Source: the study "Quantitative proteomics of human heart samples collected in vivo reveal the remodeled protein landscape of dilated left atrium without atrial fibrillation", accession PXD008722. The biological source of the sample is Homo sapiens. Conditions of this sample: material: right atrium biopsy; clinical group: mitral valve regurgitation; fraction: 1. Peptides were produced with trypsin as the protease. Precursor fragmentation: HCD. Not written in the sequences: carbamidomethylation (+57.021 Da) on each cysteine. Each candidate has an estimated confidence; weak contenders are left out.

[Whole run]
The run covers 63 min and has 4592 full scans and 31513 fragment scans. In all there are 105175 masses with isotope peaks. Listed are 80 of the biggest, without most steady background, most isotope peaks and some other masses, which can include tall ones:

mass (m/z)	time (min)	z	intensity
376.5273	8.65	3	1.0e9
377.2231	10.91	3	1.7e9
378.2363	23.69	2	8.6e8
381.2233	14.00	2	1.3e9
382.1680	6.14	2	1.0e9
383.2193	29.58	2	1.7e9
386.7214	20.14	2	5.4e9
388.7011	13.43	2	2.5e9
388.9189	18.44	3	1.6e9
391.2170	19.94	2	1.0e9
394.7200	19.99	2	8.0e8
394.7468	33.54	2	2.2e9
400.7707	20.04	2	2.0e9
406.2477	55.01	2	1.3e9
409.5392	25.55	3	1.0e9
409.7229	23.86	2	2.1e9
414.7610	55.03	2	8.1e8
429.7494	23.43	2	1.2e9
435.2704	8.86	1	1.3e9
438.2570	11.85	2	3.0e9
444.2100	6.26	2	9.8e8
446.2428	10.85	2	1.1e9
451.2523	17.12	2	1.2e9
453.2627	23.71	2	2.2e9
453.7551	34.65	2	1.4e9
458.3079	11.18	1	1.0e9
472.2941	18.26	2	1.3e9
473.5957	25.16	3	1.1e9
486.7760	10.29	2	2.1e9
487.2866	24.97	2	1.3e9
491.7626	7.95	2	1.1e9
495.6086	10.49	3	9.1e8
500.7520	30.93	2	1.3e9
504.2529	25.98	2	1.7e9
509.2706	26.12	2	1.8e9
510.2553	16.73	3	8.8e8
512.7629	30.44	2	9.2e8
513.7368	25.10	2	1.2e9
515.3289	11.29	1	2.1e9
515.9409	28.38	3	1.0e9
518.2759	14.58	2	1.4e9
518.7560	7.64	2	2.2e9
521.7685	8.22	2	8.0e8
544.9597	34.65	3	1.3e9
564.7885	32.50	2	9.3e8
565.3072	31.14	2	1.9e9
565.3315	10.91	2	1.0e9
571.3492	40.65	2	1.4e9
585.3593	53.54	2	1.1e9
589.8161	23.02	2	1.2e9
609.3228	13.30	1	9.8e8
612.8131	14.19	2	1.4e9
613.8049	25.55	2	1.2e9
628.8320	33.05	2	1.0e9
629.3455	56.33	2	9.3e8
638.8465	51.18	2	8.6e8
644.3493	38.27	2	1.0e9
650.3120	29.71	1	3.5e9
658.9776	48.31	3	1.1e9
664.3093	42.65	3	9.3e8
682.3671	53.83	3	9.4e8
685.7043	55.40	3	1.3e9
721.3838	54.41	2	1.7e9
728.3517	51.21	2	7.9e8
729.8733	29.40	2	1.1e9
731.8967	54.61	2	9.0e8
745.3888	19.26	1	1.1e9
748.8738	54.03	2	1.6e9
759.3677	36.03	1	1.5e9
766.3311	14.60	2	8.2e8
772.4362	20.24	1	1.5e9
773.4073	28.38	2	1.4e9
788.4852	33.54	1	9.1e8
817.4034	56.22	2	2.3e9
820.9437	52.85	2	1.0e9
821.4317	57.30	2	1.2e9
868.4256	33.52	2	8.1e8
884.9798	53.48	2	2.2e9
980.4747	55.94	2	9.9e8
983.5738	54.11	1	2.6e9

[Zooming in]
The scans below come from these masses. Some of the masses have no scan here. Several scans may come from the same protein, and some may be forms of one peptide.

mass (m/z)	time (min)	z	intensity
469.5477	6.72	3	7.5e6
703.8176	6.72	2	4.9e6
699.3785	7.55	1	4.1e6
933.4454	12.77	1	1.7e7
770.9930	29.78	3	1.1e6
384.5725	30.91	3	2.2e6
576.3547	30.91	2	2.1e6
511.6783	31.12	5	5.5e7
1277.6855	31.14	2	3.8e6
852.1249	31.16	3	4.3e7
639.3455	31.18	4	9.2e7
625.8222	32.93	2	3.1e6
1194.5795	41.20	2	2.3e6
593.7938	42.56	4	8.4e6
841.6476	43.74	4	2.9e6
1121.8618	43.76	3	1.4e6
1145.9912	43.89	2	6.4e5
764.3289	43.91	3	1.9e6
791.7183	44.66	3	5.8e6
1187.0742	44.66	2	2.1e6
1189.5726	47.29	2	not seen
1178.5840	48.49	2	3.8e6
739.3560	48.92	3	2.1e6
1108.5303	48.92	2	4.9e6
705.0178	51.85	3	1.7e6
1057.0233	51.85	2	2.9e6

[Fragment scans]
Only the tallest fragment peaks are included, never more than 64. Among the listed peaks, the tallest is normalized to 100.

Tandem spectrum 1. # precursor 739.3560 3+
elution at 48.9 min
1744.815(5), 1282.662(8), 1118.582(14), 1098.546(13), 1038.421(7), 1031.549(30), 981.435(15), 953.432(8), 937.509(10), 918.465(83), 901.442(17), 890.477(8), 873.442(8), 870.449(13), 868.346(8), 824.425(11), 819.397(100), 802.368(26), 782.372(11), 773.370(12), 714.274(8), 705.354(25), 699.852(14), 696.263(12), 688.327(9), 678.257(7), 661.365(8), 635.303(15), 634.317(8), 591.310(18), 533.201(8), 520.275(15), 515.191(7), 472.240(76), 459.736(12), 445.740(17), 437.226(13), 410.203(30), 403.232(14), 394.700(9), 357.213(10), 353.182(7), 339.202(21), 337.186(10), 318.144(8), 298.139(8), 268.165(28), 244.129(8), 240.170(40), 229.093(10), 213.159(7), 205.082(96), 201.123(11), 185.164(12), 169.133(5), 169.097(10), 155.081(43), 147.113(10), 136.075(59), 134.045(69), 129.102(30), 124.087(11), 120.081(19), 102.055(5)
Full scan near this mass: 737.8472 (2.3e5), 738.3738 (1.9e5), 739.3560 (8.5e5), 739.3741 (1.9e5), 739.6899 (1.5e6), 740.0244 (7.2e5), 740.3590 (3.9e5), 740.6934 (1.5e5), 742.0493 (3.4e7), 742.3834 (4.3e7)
Ranking: {"KDLYANNVLSGGTTM[+15.9949]YPGIAD": "99%"}
Protein: Actin, aortic smooth muscle (ACTA2, P62736) (or a close relative)
Fragment assignments: 134.045 is y1 | 136.075 is Imm-Y | 155.081 is internal-PG | 185.164 is internal-VL-28 | 201.123 is internal-LS | 205.082 is y2 | 213.159 is internal-VL | 229.093 is internal-NN | 244.129 is b2 | 268.165 is internal-PGI | 318.144 is internal-YPG | 339.202 is b3-18 | 353.182 is b6^2 | 357.213 is b3 | 410.203 is b7^2 | 459.736 is b8^2 | 472.240 is y5 | 520.275 is b4 | 591.310 is b5 | 635.303 is y6 | 688.327 is b6-17 | 705.354 is b6 | 782.372 is b15-18^2 | 802.368 is b7-17 | 819.397 is b7 | 890.477 is a8 | 901.442 is b8-17 | 918.465 is b8 | 1031.549 is b9 | 1118.582 is b10 | 1744.815 is b16

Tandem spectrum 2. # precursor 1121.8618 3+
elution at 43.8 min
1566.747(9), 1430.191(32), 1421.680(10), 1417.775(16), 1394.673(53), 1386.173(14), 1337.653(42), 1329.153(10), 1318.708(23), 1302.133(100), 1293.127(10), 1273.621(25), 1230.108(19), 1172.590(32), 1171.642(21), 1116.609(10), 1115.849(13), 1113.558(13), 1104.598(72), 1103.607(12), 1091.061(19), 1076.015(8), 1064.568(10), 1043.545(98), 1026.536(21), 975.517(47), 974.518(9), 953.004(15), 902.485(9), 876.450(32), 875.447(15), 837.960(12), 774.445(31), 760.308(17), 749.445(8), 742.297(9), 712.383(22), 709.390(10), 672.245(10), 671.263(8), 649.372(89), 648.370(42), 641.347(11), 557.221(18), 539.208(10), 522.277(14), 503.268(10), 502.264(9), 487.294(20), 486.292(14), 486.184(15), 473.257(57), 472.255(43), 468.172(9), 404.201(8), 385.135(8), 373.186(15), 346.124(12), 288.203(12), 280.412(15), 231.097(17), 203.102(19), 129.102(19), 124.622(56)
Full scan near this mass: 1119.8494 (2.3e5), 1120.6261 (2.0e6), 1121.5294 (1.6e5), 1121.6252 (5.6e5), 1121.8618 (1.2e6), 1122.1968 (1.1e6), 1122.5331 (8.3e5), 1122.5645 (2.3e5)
Ranking: {"TEDGTANAGSDYEFTEGTVVFKPGDTQKEIR isolated at M+1": "99%"}
Protein: Sodium/calcium exchanger 1 (SLC8A1, P32418)
Fragment assignments: 203.102 is a2 | 231.097 is b2 | 288.203 is y2 | 346.124 is b3 | 385.135 is b4-18 | 486.184 is b5-18 | 522.277 is y9^2 | 557.221 is b6-18 | 671.263 is b7-18 | 672.245 is b7-17 | 709.390 is y12^2 | 742.297 is b8-18 | 760.308 is b8 | 774.445 is y6 | 837.960 is y15^2 | 902.485 is y16^2 | 953.004 is y17^2 | 1026.536 is y18^2 | 1043.545 is y9 | 1091.061 is y19^2 | 1115.849 is precursor-17^3 | 1171.642 is y10 | 1172.590 is y20^2 | 1230.108 is y21^2 | 1273.621 is y22^2 | 1293.127 is y23-18^2 | 1302.133 is y23^2 | 1318.708 is y11 | 1337.653 is y24^2 | 1394.673 is y25^2 | 1417.775 is y12 | 1421.680 is y26-17^2 | 1430.191 is y26^2 | 1566.747 is y29^2

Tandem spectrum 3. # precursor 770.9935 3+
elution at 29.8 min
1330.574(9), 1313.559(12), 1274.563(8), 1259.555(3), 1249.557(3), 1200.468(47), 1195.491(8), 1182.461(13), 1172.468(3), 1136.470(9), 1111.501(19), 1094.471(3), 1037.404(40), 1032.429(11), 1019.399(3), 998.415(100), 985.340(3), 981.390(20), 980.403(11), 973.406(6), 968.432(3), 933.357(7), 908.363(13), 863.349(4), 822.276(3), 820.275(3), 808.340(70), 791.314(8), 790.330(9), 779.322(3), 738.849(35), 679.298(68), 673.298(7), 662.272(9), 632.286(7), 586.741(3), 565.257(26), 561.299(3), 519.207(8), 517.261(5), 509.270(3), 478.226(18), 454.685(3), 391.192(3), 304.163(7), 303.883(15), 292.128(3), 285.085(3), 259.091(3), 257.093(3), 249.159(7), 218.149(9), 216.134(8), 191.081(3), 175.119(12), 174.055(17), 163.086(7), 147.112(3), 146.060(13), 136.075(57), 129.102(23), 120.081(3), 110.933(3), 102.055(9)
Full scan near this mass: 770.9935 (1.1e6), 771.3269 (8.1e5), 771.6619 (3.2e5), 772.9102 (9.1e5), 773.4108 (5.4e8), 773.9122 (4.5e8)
Ranking: {"SKTEADM[+15.9949]EEYIW[+3.9949]ENSSSER": "90%"}
Protein: Small ribosomal subunit protein mS35 (MRPS35, P82673)
Fragment assignments: 102.055 is Imm-E | 136.075 is Imm-Y | 175.119 is y1 | 216.134 is b2 | 259.091 is internal-EE | 304.163 is y2 | 391.192 is y3 | 454.685 is b8^2 | 478.226 is y4 | 517.261 is b5 | 519.207 is b9^2 | 565.257 is y5 | 632.286 is b6 | 662.272 is y6-17 | 679.298 is y6 | 779.322 is b7 | 790.330 is y7-18 | 791.314 is y7-17 | 808.340 is y7 | 908.363 is b8 | 973.406 is b9-64 | 980.403 is y8-18 | 981.390 is y8-17 | 998.415 is y8 | 1019.399 is b9-18 | 1037.404 is b9 | 1094.471 is y9-17 | 1111.501 is y9 | 1136.470 is b10-64 | 1172.468 is a10 | 1182.461 is b10-18 | 1200.468 is b10 | 1249.557 is b11-64 | 1274.563 is y10 | 1313.559 is b11

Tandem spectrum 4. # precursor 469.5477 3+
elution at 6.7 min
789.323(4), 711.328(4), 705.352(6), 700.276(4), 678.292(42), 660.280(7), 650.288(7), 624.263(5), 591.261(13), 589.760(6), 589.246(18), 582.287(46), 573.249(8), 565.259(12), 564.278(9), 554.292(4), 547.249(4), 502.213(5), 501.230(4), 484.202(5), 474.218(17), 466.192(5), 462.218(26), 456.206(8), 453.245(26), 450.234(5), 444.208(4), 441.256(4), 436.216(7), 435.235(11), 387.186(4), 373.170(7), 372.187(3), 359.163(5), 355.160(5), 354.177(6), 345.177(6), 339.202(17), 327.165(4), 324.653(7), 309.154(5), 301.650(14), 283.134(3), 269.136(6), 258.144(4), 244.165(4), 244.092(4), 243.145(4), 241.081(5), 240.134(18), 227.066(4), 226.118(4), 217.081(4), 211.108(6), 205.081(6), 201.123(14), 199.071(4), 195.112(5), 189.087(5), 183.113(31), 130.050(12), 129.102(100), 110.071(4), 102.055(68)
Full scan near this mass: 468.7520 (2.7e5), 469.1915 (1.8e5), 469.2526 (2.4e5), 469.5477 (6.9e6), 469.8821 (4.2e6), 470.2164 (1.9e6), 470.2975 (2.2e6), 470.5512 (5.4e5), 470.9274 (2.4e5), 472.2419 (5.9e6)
Ranking: {"EVKNEESEKEDA": "90%"}
Protein: Large ribosomal subunit protein uL1m (MRPL1, Q9BYD6)
Fragment assignments: 102.055 is a1 | 189.087 is internal-ES-28 | 199.071 is internal-ES-18 | 201.123 is a2 | 205.081 is y2 | 211.108 is b2-18 | 217.081 is internal-ES | 240.134 is internal-EK-18 | 243.145 is internal-KN | 244.092 is internal-NE | 258.144 is internal-EK | 327.165 is internal-SEK-18 | 339.202 is b3-18 | 345.177 is internal-SEK | 354.177 is internal-KNE-18 | 355.160 is internal-KED-18 | 372.187 is internal-KNE | 373.170 is internal-KED | 387.186 is internal-EKE | 444.208 is y4-18 | 453.245 is b4-18 | 462.218 is y4 | 474.218 is internal-ESEK | 501.230 is internal-KNEE | 502.213 is internal-EKED | 573.249 is y5-18 | 582.287 is b5-18 | 589.760 is y10^2 | 591.261 is y5 | 650.288 is b11-18^2 | 660.280 is y6-18 | 678.292 is y6 | 711.328 is b6-18 | 789.323 is y7-18

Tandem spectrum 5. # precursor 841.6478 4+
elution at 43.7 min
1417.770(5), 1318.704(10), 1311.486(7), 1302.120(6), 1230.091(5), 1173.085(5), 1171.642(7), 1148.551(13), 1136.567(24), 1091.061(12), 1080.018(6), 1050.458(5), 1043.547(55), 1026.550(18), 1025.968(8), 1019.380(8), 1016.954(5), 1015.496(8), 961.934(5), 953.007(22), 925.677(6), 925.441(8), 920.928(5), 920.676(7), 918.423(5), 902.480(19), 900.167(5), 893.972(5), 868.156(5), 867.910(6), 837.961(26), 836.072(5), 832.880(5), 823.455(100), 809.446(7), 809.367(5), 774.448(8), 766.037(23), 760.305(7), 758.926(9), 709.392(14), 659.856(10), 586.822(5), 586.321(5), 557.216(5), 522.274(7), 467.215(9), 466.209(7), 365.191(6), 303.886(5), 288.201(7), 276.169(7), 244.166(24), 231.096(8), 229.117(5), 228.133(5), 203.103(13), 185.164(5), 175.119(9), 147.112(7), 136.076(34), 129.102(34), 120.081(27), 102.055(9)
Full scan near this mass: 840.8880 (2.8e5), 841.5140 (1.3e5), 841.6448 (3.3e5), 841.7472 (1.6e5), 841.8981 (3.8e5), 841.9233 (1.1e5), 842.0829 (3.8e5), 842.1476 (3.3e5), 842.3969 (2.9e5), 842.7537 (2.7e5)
Ranking: {"TEDGTANAGSDYEFTEGTVVFKPGDTQKEIR isolated at M+1": "99%"}
Protein: Sodium/calcium exchanger 1 (SLC8A1, P32418)
Fragment assignments: 102.055 is Imm-E | 120.081 is Imm-F | 136.076 is Imm-Y | 175.119 is y1 | 203.103 is a2 | 231.096 is b2 | 276.169 is internal-FK | 288.201 is y2 | 522.274 is y9^2 | 557.216 is b6-18 | 586.321 is y10^2 | 586.822 is y10^2 isotope | 659.856 is y11^2 | 709.392 is y12^2 | 758.926 is y13^2 | 760.305 is b8 | 774.448 is y6 | 809.446 is y14^2 | 837.961 is y15^2 | 893.972 is y16-17^2 | 902.480 is y16^2 | 953.007 is y17^2 | 1019.380 is b11 | 1026.550 is y18^2 | 1043.547 is y9 | 1091.061 is y19^2 | 1171.642 is y10 | 1230.091 is y21^2 | 1302.120 is y23^2 | 1311.486 is b13 | 1318.704 is y11 | 1417.770 is y12

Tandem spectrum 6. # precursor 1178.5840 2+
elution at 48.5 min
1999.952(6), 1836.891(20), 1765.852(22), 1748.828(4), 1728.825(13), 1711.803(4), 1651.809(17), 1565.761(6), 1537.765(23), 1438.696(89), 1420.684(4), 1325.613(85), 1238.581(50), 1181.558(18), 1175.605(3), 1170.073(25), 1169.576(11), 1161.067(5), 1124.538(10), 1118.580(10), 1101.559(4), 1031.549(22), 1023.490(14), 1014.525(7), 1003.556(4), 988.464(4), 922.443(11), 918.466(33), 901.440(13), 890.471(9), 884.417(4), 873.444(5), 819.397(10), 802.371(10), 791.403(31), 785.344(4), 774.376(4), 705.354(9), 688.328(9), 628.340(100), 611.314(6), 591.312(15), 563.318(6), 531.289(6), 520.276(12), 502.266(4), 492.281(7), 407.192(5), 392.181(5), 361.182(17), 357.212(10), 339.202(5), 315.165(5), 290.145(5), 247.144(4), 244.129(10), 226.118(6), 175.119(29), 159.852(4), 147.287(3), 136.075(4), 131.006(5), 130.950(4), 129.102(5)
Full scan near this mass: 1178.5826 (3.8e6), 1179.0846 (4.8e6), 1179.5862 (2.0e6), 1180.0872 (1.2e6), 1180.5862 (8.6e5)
Against scan 1, this peptide measures about 140.11 Da heavier. Shared peaks include that scan's b3, b4, b5, b6, b7, b8, b9 and b10.
Ranking: {"KDLYANNVLSGGTTMYPGIADR": "99%"}
Protein: Actin, aortic smooth muscle (ACTA2, P62736) (or a close relative)
Fragment assignments: 136.075 is Imm-Y | 175.119 is y1 | 226.118 is b2-18 | 244.129 is b2 | 290.145 is y2 | 315.165 is internal-LSGG | 339.202 is b3-18 | 357.212 is b3 | 361.182 is y3 | 392.181 is internal-DLY | 492.281 is a4 | 502.266 is b4-18 | 520.276 is b4 | 531.289 is y5 | 563.318 is a5 | 591.312 is b5 | 611.314 is y6-17 | 628.340 is y6 | 688.328 is b6-17 | 705.354 is b6 | 774.376 is y7-17 | 791.403 is y7 | 802.371 is b7-17 | 819.397 is b7 | 890.471 is a8 | 901.440 is b8-17 | 918.466 is b8 | 922.443 is y8 | 1003.556 is a9 | 1014.525 is b9-17 | 1023.490 is y9 | 1031.549 is b9 | 1101.559 is b10-17 | 1118.580 is b10 | 1124.538 is y10 | 1169.576 is precursor-18^2 | 1170.073 is precursor-17^2 | 1175.605 is b11 | 1181.558 is y11 | 1238.581 is y12 | 1325.613 is y13 | 1420.684 is y14-18 | 1438.696 is y14 | 1537.765 is y15 | 1565.761 is b15 | 1651.809 is y16 | 1711.803 is b16-17 | 1728.825 is b16 | 1748.828 is y17-17 | 1765.852 is y17 | 1836.891 is y18 | 1999.952 is y19

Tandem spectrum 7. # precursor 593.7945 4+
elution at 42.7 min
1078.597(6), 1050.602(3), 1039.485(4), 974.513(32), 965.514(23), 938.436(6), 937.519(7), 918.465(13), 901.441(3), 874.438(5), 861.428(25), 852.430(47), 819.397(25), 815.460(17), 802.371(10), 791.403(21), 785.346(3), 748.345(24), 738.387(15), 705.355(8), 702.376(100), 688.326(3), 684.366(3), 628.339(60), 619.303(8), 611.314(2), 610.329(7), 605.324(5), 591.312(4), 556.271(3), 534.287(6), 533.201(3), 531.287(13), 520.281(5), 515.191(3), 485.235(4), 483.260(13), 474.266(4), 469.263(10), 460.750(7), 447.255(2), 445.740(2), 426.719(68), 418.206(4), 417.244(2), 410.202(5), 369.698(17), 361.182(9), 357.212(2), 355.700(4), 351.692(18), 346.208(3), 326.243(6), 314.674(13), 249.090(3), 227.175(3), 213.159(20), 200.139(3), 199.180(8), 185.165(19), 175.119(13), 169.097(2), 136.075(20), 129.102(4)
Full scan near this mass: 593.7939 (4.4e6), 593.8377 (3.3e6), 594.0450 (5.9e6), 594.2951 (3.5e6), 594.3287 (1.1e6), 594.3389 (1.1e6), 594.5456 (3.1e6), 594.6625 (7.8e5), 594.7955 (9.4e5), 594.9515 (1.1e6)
Relative to scan 6, the neutral mass is about 16.00 Da heavier. Recurring here: scan 6's b6, b7, b8, y1, y3, y5, y6 and y7. Shifted by that mass: scan 6's y8 to 938.436, y9 to 1039.485.
Ranking: {"KDLYANNVLSGGTTM[+15.9949]YPGIADR": "99%"}
Protein: Actin, aortic smooth muscle (ACTA2, P62736) (or a close relative)
Fragment assignments: 136.075 is Imm-Y | 175.119 is y1 | 314.674 is y6^2 | 357.212 is b3 | 361.182 is y3 | 410.202 is b7^2 | 474.266 is y4 | 531.287 is y5 | 591.312 is b5 | 610.329 is y6-18 | 611.314 is y6-17 | 628.339 is y6 | 688.326 is b6-17 | 705.355 is b6 | 791.403 is y7 | 802.371 is b7-17 | 819.397 is b7 | 874.438 is y8-64 | 901.441 is b8-17 | 918.465 is b8 | 938.436 is y8 | 1039.485 is y9

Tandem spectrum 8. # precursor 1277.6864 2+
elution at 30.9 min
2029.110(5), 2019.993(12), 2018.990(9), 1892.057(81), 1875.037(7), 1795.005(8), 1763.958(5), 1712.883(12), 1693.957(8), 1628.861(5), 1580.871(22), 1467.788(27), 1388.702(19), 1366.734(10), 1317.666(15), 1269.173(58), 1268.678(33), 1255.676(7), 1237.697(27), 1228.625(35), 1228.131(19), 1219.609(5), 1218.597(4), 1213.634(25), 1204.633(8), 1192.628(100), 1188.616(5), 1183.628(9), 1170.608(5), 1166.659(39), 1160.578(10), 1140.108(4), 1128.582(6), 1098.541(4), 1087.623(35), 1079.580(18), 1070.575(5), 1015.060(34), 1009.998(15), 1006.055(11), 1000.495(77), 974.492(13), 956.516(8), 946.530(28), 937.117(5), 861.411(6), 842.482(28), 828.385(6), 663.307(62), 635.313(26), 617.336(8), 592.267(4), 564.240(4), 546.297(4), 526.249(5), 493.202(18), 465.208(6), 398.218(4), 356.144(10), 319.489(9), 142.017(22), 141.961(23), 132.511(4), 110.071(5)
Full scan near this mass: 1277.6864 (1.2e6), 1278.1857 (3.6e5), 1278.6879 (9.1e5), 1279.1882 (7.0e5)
Ranking: {"VAPEEHPTLLTEAPLNPKANREK": "99%"}
Protein: Actin, aortic smooth muscle (ACTA2, P62736) (or a close relative)
Fragment assignments: 110.071 is Imm-H | 356.144 is internal-PEE | 465.208 is internal-EHPT | 493.202 is internal-PEEH | 526.249 is b5 | 546.297 is y4 | 617.336 is y5 | 635.313 is a6 | 663.307 is b6 | 842.482 is y7 | 861.411 is b8 | 946.530 is y17^2 | 956.516 is y8 | 974.492 is b9 | 1006.055 is y18-18^2 | 1015.060 is y18^2 | 1070.575 is y19-18^2 | 1079.580 is y19^2 | 1140.108 is b21^2 | 1166.659 is y10 | 1170.608 is b11-18 | 1183.628 is y21-18^2 | 1188.616 is b11 | 1192.628 is y21^2 | 1204.633 is b22^2 | 1237.697 is y11 | 1268.678 is precursor-18^2 | 1269.173 is precursor-17^2 | 1317.666 is b12 | 1366.734 is y12 | 1388.702 is b13 | 1467.788 is y13 | 1580.871 is y14 | 1693.957 is y15 | 1712.883 is b16 | 1795.005 is y16 | 1875.037 is y17-17 | 1892.057 is y17 | 2029.110 is y18

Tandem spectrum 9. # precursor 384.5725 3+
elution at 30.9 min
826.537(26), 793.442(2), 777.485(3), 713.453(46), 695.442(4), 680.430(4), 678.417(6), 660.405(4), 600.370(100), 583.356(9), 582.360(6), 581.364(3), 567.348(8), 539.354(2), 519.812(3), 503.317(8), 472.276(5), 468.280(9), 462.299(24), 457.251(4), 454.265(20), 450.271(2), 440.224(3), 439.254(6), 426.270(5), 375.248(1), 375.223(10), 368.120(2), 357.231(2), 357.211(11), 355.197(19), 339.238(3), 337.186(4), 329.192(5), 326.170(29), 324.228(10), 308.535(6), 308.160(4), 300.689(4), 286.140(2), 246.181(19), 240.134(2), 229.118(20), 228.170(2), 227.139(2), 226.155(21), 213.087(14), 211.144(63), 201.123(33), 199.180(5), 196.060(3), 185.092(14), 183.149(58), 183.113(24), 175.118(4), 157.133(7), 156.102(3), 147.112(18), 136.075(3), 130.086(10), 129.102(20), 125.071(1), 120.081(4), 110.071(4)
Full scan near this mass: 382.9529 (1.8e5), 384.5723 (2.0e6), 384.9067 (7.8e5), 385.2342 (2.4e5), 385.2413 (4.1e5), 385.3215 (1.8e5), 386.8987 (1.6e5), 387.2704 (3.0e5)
Ranking: {"IDPLLPKEVK": "99%"}
Protein: Large ribosomal subunit protein uL1m (MRPL1, Q9BYD6)
Fragment assignments: 129.102 is y1-18 | 130.086 is y1-17 | 147.112 is y1 | 183.149 is internal-PL-28 | 185.092 is internal-DP-28 | 201.123 is a2 | 211.144 is internal-PL | 213.087 is internal-DP | 226.155 is internal-PK | 228.170 is y2-18 | 229.118 is b2 | 246.181 is y2 | 300.689 is y5^2 | 308.160 is b3-18 | 308.535 is y8^3 | 324.228 is internal-PLL | 326.170 is b3 | 337.186 is internal-PKE-18 | 339.238 is internal-LPK | 355.197 is internal-PKE | 357.211 is y3-18 | 357.231 is y6^2 | 375.223 is y3 | 439.254 is b4 | 454.265 is internal-PKEV | 462.299 is y8^2 | 468.280 is internal-LPKE | 503.317 is y4 | 519.812 is y9^2 | 582.360 is y5-18 | 600.370 is y5 | 678.417 is internal-PLLPKE | 695.442 is y6-18 | 713.453 is y6 | 777.485 is b7 | 826.537 is y7

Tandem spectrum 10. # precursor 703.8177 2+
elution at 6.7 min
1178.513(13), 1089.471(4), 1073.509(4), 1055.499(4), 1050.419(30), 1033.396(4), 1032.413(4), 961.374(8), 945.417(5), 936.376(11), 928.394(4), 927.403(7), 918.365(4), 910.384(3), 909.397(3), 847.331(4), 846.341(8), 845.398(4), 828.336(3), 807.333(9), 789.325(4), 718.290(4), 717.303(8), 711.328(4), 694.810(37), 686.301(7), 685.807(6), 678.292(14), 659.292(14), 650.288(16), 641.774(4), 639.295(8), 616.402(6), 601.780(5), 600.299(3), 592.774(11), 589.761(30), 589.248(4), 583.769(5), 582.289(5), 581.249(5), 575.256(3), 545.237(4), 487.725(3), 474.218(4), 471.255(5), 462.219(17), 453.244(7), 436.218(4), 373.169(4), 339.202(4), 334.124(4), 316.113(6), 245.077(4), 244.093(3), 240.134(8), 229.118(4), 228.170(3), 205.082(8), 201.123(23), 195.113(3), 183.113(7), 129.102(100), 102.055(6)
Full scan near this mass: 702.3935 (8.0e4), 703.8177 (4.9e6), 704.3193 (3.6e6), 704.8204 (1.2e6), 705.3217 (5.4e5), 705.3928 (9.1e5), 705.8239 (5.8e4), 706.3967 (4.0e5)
Same neutral mass as scan 4, in a different charge state and at about the same time. The peaks in common include that scan's y2, y4, y6 and y10^2.
Ranking: {"EVKNEESEKEDA": "99%"}
Protein: Large ribosomal subunit protein uL1m (MRPL1, Q9BYD6)
Fragment assignments: 102.055 is a1 | 201.123 is a2 | 205.082 is y2 | 228.170 is internal-VK | 229.118 is b2 | 244.093 is internal-NE | 245.077 is internal-ED | 316.113 is y3-18 | 334.124 is y3 | 339.202 is b3-18 | 373.169 is internal-KED | 453.244 is b4-18 | 462.219 is y4 | 471.255 is b4 | 474.218 is internal-ESEK | 581.249 is y10-17^2 | 582.289 is b5-18 | 589.761 is y10^2 | 592.774 is b10-18^2 | 600.299 is b5 | 601.780 is b10^2 | 639.295 is y11^2 | 650.288 is b11-18^2 | 659.292 is b11^2 | 678.292 is y6 | 694.810 is precursor-18^2 | 711.328 is b6-18 | 789.325 is y7-18 | 807.333 is y7 | 918.365 is y8-18 | 927.403 is b8-18 | 928.394 is b8-17 | 936.376 is y8 | 945.417 is b8 | 1032.413 is y9-18 | 1033.396 is y9-17 | 1050.419 is y9 | 1055.499 is b9-18 | 1073.509 is b9 | 1178.513 is y10

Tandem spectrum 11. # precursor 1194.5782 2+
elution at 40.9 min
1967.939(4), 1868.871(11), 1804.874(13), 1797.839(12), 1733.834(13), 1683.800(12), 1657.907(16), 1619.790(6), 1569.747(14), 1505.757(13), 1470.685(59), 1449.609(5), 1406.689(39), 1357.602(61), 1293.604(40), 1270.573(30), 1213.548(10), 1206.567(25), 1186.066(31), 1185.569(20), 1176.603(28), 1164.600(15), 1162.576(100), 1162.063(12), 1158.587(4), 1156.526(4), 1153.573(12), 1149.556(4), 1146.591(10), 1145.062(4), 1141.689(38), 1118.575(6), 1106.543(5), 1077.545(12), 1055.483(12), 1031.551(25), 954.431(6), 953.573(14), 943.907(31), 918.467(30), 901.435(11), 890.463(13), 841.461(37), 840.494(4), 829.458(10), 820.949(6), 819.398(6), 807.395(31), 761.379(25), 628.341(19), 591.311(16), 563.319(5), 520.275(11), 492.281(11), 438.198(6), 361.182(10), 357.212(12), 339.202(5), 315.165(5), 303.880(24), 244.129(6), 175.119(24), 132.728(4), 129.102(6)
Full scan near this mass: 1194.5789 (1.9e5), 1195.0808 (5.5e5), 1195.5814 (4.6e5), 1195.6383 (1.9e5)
Ranking: {"KDLYANNVLSGGTTM[+15.9949]YP[+15.9949]GIADR": "30%", "another sequence or form": "70%"}
Protein: Actin, aortic smooth muscle (ACTA2, P62736) (or a close relative), if the peptide is right
Fragment assignments: 175.119 is y1 | 244.129 is b2 | 315.165 is internal-LSGG | 339.202 is b3-18 | 357.212 is b3 | 361.182 is y3 | 492.281 is a4 | 520.275 is b4 | 563.319 is a5 | 591.311 is b5 | 807.395 is y7 | 819.398 is b7 | 901.435 is b8-17 | 918.467 is b8 | 954.431 is y8 | 1031.551 is b9 | 1055.483 is y9 | 1118.575 is b10 | 1149.556 is y11-64 | 1156.526 is y10 | 1162.576 is precursor-64^2 | 1185.569 is precursor-18^2 | 1186.066 is precursor-17^2 | 1206.567 is y12-64 | 1213.548 is y11 | 1270.573 is y12 | 1293.604 is y13-64 | 1357.602 is y13 | 1406.689 is y14-64 | 1470.685 is y14 | 1505.757 is y15-64 | 1569.747 is y15 | 1619.790 is y16-64 | 1683.800 is y16 | 1733.834 is y17-64 | 1797.839 is y17 | 1804.874 is y18-64 | 1868.871 is y18 | 1967.939 is y19-64

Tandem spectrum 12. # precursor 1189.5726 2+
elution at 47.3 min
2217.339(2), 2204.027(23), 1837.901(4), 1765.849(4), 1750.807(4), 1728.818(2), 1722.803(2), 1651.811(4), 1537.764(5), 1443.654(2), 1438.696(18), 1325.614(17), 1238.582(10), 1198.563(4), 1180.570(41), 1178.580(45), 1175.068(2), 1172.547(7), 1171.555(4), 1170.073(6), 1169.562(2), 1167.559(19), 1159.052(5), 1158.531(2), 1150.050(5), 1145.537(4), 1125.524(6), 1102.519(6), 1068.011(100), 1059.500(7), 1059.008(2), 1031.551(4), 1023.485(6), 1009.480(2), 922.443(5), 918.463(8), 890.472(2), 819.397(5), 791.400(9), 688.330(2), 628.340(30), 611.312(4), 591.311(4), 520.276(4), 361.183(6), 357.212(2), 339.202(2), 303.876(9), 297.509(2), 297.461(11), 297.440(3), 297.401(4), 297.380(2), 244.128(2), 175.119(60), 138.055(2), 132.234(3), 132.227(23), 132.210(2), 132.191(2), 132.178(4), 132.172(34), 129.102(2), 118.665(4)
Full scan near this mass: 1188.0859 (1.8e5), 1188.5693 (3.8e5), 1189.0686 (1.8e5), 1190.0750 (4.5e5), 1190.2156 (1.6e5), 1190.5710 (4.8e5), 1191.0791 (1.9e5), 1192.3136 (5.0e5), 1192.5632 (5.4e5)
Ranking: unidentified

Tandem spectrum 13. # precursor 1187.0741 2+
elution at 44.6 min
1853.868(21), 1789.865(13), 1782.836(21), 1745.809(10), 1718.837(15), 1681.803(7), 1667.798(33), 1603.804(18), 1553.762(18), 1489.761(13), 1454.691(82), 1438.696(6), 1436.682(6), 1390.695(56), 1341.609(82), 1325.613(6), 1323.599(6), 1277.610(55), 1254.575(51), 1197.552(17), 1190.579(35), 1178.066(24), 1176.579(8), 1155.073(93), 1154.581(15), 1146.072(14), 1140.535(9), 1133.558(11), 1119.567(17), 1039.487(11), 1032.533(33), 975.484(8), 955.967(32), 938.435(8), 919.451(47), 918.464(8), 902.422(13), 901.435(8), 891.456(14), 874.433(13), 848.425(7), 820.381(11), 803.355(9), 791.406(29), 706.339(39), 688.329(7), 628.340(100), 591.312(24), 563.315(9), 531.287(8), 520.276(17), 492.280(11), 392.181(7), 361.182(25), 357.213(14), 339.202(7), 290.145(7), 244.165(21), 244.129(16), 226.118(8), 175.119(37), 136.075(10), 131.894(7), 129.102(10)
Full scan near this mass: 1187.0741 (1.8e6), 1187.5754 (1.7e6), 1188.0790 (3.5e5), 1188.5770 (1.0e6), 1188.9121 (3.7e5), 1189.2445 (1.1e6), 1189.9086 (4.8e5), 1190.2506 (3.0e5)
Compared with scan 7, this peptide measures about 0.98 Da heavier. Shared peaks include scan 7's b5, y1, y3, y5, y6, y7, y8 and y9. Shifted by that mass: that scan's b6 to 706.339, b7 to 820.381, b8 to 919.451.
Ranking: {"KDLYAN[+0.9840]NVLSGGTTM[+15.9949]YPGIADR": "98%"}
Protein: Actin, aortic smooth muscle (ACTA2, P62736) (or a close relative)
Fragment assignments: 136.075 is Imm-Y | 175.119 is y1 | 226.118 is b2-18 | 244.129 is b2 | 290.145 is y2 | 339.202 is b3-18 | 357.213 is b3 | 361.182 is y3 | 392.181 is internal-DLY | 492.280 is a4 | 520.276 is b4 | 531.287 is y5 | 563.315 is a5 | 591.312 is b5 | 628.340 is y6 | 688.329 is b6-18 | 706.339 is b6 | 791.406 is y7 | 803.355 is b7-17 | 820.381 is b7 | 891.456 is a8 | 901.435 is b8-18 | 902.422 is b8-17 | 919.451 is b8 | 938.435 is y8 | 975.484 is y9-64 | 1032.533 is b9 | 1039.487 is y9 | 1119.567 is b10 | 1133.558 is y11-64 | 1140.535 is y10 | 1155.073 is precursor-64^2 | 1176.579 is b11 | 1178.066 is precursor-18^2 | 1190.579 is y12-64 | 1197.552 is y11 | 1254.575 is y12 | 1277.610 is y13-64 | 1323.599 is y13-18 | 1341.609 is y13 | 1390.695 is y14-64 | 1436.682 is y14-18 | 1454.691 is y14 | 1489.761 is y15-64 | 1553.762 is y15 | 1603.804 is y16-64 | 1667.798 is y16 | 1681.803 is b16-64 | 1718.837 is y17-64 | 1745.809 is b16 | 1782.836 is y17 | 1789.865 is y18-64 | 1853.868 is y18

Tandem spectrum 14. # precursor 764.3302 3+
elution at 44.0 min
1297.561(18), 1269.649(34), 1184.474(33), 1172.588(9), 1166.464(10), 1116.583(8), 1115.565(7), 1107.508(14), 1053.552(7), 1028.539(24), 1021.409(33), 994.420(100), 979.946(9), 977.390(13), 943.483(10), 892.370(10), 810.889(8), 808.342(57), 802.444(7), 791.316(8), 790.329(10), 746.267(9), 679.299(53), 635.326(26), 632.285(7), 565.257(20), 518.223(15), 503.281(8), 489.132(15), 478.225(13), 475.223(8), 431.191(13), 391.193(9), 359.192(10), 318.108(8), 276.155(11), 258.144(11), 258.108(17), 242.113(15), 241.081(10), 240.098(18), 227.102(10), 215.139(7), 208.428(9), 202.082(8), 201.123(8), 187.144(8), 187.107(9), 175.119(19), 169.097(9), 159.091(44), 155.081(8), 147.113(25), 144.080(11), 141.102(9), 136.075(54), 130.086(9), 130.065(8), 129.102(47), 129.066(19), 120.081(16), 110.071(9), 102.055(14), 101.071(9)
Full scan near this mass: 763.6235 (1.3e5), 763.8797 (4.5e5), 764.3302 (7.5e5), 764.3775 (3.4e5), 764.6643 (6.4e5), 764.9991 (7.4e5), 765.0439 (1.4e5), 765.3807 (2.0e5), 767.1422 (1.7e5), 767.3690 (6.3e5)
Compared with scan 3, this peptide measures about 19.99 Da lighter. Recurring here: that scan's b6, y1, y3, y4, y5, y6 and y7.
Ranking: {"SKTEADMEEYIWENSSSER": "98%"}
Protein: Small ribosomal subunit protein mS35 (MRPS35, P82673)
Fragment assignments: 102.055 is Imm-E | 136.075 is Imm-Y | 159.091 is Imm-W | 175.119 is y1 | 202.082 is internal-NS | 359.192 is internal-KTE | 391.193 is y3 | 478.225 is y4 | 565.257 is y5 | 632.285 is b6 | 679.299 is y6 | 790.329 is y7-18 | 791.316 is y7-17 | 808.342 is y7 | 892.370 is b8 | 977.390 is y8-17 | 994.420 is y8 | 1021.409 is b9 | 1107.508 is y9 | 1166.464 is b10-18 | 1184.474 is b10 | 1297.561 is b11

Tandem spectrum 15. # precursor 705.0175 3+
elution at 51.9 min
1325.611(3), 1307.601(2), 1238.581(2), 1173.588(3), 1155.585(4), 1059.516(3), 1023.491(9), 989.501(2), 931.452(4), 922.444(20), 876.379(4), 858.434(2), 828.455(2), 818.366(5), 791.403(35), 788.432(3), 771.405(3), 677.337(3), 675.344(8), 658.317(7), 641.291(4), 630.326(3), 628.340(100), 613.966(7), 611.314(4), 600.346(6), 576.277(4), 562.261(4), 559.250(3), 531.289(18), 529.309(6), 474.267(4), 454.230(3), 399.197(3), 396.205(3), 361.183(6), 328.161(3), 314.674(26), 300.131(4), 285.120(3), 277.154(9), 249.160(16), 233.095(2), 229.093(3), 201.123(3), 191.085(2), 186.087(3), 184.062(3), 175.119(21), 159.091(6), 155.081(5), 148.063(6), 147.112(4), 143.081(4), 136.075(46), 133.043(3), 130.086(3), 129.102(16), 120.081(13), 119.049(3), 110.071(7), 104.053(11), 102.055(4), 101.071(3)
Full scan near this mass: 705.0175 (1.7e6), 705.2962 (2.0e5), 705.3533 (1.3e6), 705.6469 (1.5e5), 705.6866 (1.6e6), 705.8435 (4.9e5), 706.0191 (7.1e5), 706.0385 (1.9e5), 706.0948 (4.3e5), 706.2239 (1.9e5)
Against scan 6, the neutral mass is about 243.12 Da lighter. The peaks in common include that scan's y3, y5, y6, y7, y8, y9, y12 and y13. Shifted by that mass: that scan's b4 to 277.154 (b2 here), b7 to 576.277 (b5 here), b8 to 675.344 (b6 here), b9 to 788.432 (b7 here).
Ranking: {"LYANNVLSGGTTMYPGIADR": "99%"}
Protein: Actin, aortic smooth muscle (ACTA2, P62736) (or a close relative)
Fragment assignments: 104.053 is Imm-M | 136.075 is Imm-Y | 155.081 is internal-PG | 175.119 is y1 | 186.087 is internal-AN | 201.123 is internal-LS | 229.093 is internal-NN | 233.095 is internal-TM | 249.160 is a2 | 277.154 is b2 | 300.131 is internal-ANN | 314.674 is y6^2 | 328.161 is internal-NNV | 361.183 is y3 | 396.205 is y7^2 | 399.197 is internal-ANNV | 454.230 is internal-PGIAD | 474.267 is y4 | 531.289 is y5 | 559.250 is b5-17 | 576.277 is b5 | 611.314 is y6-17 | 628.340 is y6 | 658.317 is b6-17 | 675.344 is b6 | 771.405 is b7-17 | 788.432 is b7 | 791.403 is y7 | 858.434 is b8-17 | 922.444 is y8 | 989.501 is b10 | 1023.491 is y9 | 1173.588 is b12-18 | 1238.581 is y12 | 1307.601 is y13-18 | 1325.611 is y13

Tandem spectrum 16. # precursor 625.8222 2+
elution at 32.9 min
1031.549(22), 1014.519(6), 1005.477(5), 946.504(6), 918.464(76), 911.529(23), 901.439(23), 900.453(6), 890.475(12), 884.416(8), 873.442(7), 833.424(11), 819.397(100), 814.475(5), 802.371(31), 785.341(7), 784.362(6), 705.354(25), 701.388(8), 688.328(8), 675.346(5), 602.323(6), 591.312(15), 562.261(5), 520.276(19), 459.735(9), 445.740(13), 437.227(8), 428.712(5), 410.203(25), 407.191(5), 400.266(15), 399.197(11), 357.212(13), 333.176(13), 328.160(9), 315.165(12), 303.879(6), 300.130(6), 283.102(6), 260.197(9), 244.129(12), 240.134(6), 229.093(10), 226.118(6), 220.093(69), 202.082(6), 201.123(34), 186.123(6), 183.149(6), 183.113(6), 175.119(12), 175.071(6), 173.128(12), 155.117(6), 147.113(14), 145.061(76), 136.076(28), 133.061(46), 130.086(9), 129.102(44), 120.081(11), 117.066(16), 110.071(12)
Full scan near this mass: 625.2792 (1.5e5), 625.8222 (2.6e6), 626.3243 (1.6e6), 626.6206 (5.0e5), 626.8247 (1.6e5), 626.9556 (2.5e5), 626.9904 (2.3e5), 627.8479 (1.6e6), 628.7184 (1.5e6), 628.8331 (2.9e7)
Against scan 6, this peptide measures about 1105.52 Da lighter. The peaks in common include that scan's b2, b3, b4, b5, b6, b7, b8 and b9. Moved by the same mass: that scan's y12 to 133.061 (y2 here), y13 to 220.093 (y3 here), y14 to 333.176 (y4 here).
Ranking: {"KDLYANNVLSGG": "99%"}
Protein: Actin, aortic smooth muscle (ACTA2, P62736) (or a close relative)
Fragment assignments: 117.066 is internal-SG-28 | 133.061 is y2 | 136.076 is Imm-Y | 145.061 is internal-SG | 173.128 is internal-LS-28 | 183.113 is internal-LS-18 | 201.123 is internal-LS | 202.082 is y3-18 | 220.093 is y3 | 226.118 is b2-18 | 229.093 is internal-NN | 244.129 is b2 | 300.130 is internal-ANN | 315.165 is y4-18 | 328.160 is internal-NNV | 333.176 is y4 | 357.212 is b3 | 399.197 is internal-ANNV | 410.203 is b7^2 | 459.735 is b8^2 | 520.276 is b4 | 591.312 is b5 | 688.328 is b6-17 | 705.354 is b6 | 802.371 is b7-17 | 819.397 is b7 | 890.475 is a8 | 900.453 is b8-18 | 901.439 is b8-17 | 918.464 is b8 | 1014.519 is b9-17 | 1031.549 is b9

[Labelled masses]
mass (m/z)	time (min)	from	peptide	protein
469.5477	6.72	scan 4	EVKNEESEKEDA	MRPL1
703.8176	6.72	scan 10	EVKNEESEKEDA	MRPL1
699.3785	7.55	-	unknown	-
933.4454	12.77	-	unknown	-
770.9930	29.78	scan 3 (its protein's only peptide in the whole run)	SKTEADM[+15.9949]EEYIW[+3.9949]ENSSSER	MRPS35 (rests on one peptide)
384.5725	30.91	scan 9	IDPLLPKEVK	MRPL1
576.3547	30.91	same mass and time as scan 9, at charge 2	IDPLLPKEVK	MRPL1
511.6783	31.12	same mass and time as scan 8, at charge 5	VAPEEHPTLLTEAPLNPKANREK	ACTA2 (or a close relative)
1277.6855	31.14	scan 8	VAPEEHPTLLTEAPLNPKANREK	ACTA2 (or a close relative)
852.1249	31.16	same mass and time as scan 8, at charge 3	VAPEEHPTLLTEAPLNPKANREK	ACTA2 (or a close relative)
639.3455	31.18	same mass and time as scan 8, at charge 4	VAPEEHPTLLTEAPLNPKANREK	ACTA2 (or a close relative)
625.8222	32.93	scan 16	KDLYANNVLSGG	ACTA2 (or a close relative)
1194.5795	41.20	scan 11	KDLYANNVLSGGTTM[+15.9949]YP[+15.9949]GIADR (only a guess)	ACTA2 (or a close relative), if the peptide is right
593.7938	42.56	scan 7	KDLYANNVLSGGTTM[+15.9949]YPGIADR	ACTA2 (or a close relative)
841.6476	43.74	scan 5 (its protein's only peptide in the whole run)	TEDGTANAGSDYEFTEGTVVFKPGDTQKEIR isolated at M+1	SLC8A1 (rests on one peptide)
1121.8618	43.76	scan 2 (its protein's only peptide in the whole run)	TEDGTANAGSDYEFTEGTVVFKPGDTQKEIR isolated at M+1	SLC8A1 (rests on one peptide)
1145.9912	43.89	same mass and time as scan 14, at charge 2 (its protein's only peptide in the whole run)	SKTEADMEEYIWENSSSER	MRPS35 (rests on one peptide)
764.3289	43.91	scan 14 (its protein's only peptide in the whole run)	SKTEADMEEYIWENSSSER	MRPS35 (rests on one peptide)
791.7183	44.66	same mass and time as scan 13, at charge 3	KDLYAN[+0.9840]NVLSGGTTM[+15.9949]YPGIADR	ACTA2 (or a close relative)
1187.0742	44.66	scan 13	KDLYAN[+0.9840]NVLSGGTTM[+15.9949]YPGIADR	ACTA2 (or a close relative)
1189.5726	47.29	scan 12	unknown	-
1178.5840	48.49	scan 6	KDLYANNVLSGGTTMYPGIADR	ACTA2 (or a close relative)
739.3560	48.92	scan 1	KDLYANNVLSGGTTM[+15.9949]YPGIAD	ACTA2 (or a close relative)
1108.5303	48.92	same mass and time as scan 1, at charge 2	KDLYANNVLSGGTTM[+15.9949]YPGIAD	ACTA2 (or a close relative)
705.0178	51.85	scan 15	LYANNVLSGGTTMYPGIADR	ACTA2 (or a close relative)
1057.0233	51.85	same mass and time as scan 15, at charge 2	LYANNVLSGGTTMYPGIADR	ACTA2 (or a close relative)

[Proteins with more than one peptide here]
- Scans 1, 6, 7, 8, 13, 15 and 16: 5 peptides of Actin, aortic smooth muscle (ACTA2, P62736). These scans cover residues 98-120 and 293-314 of its 377 residues. Each could also come from a close relative. Scan 11 may belong here too.
- Scans 4, 9 and 10: 2 peptides of Large ribosomal subunit protein uL1m (MRPL1, Q9BYD6). These scans cover residues 307-325 of its 325 residues.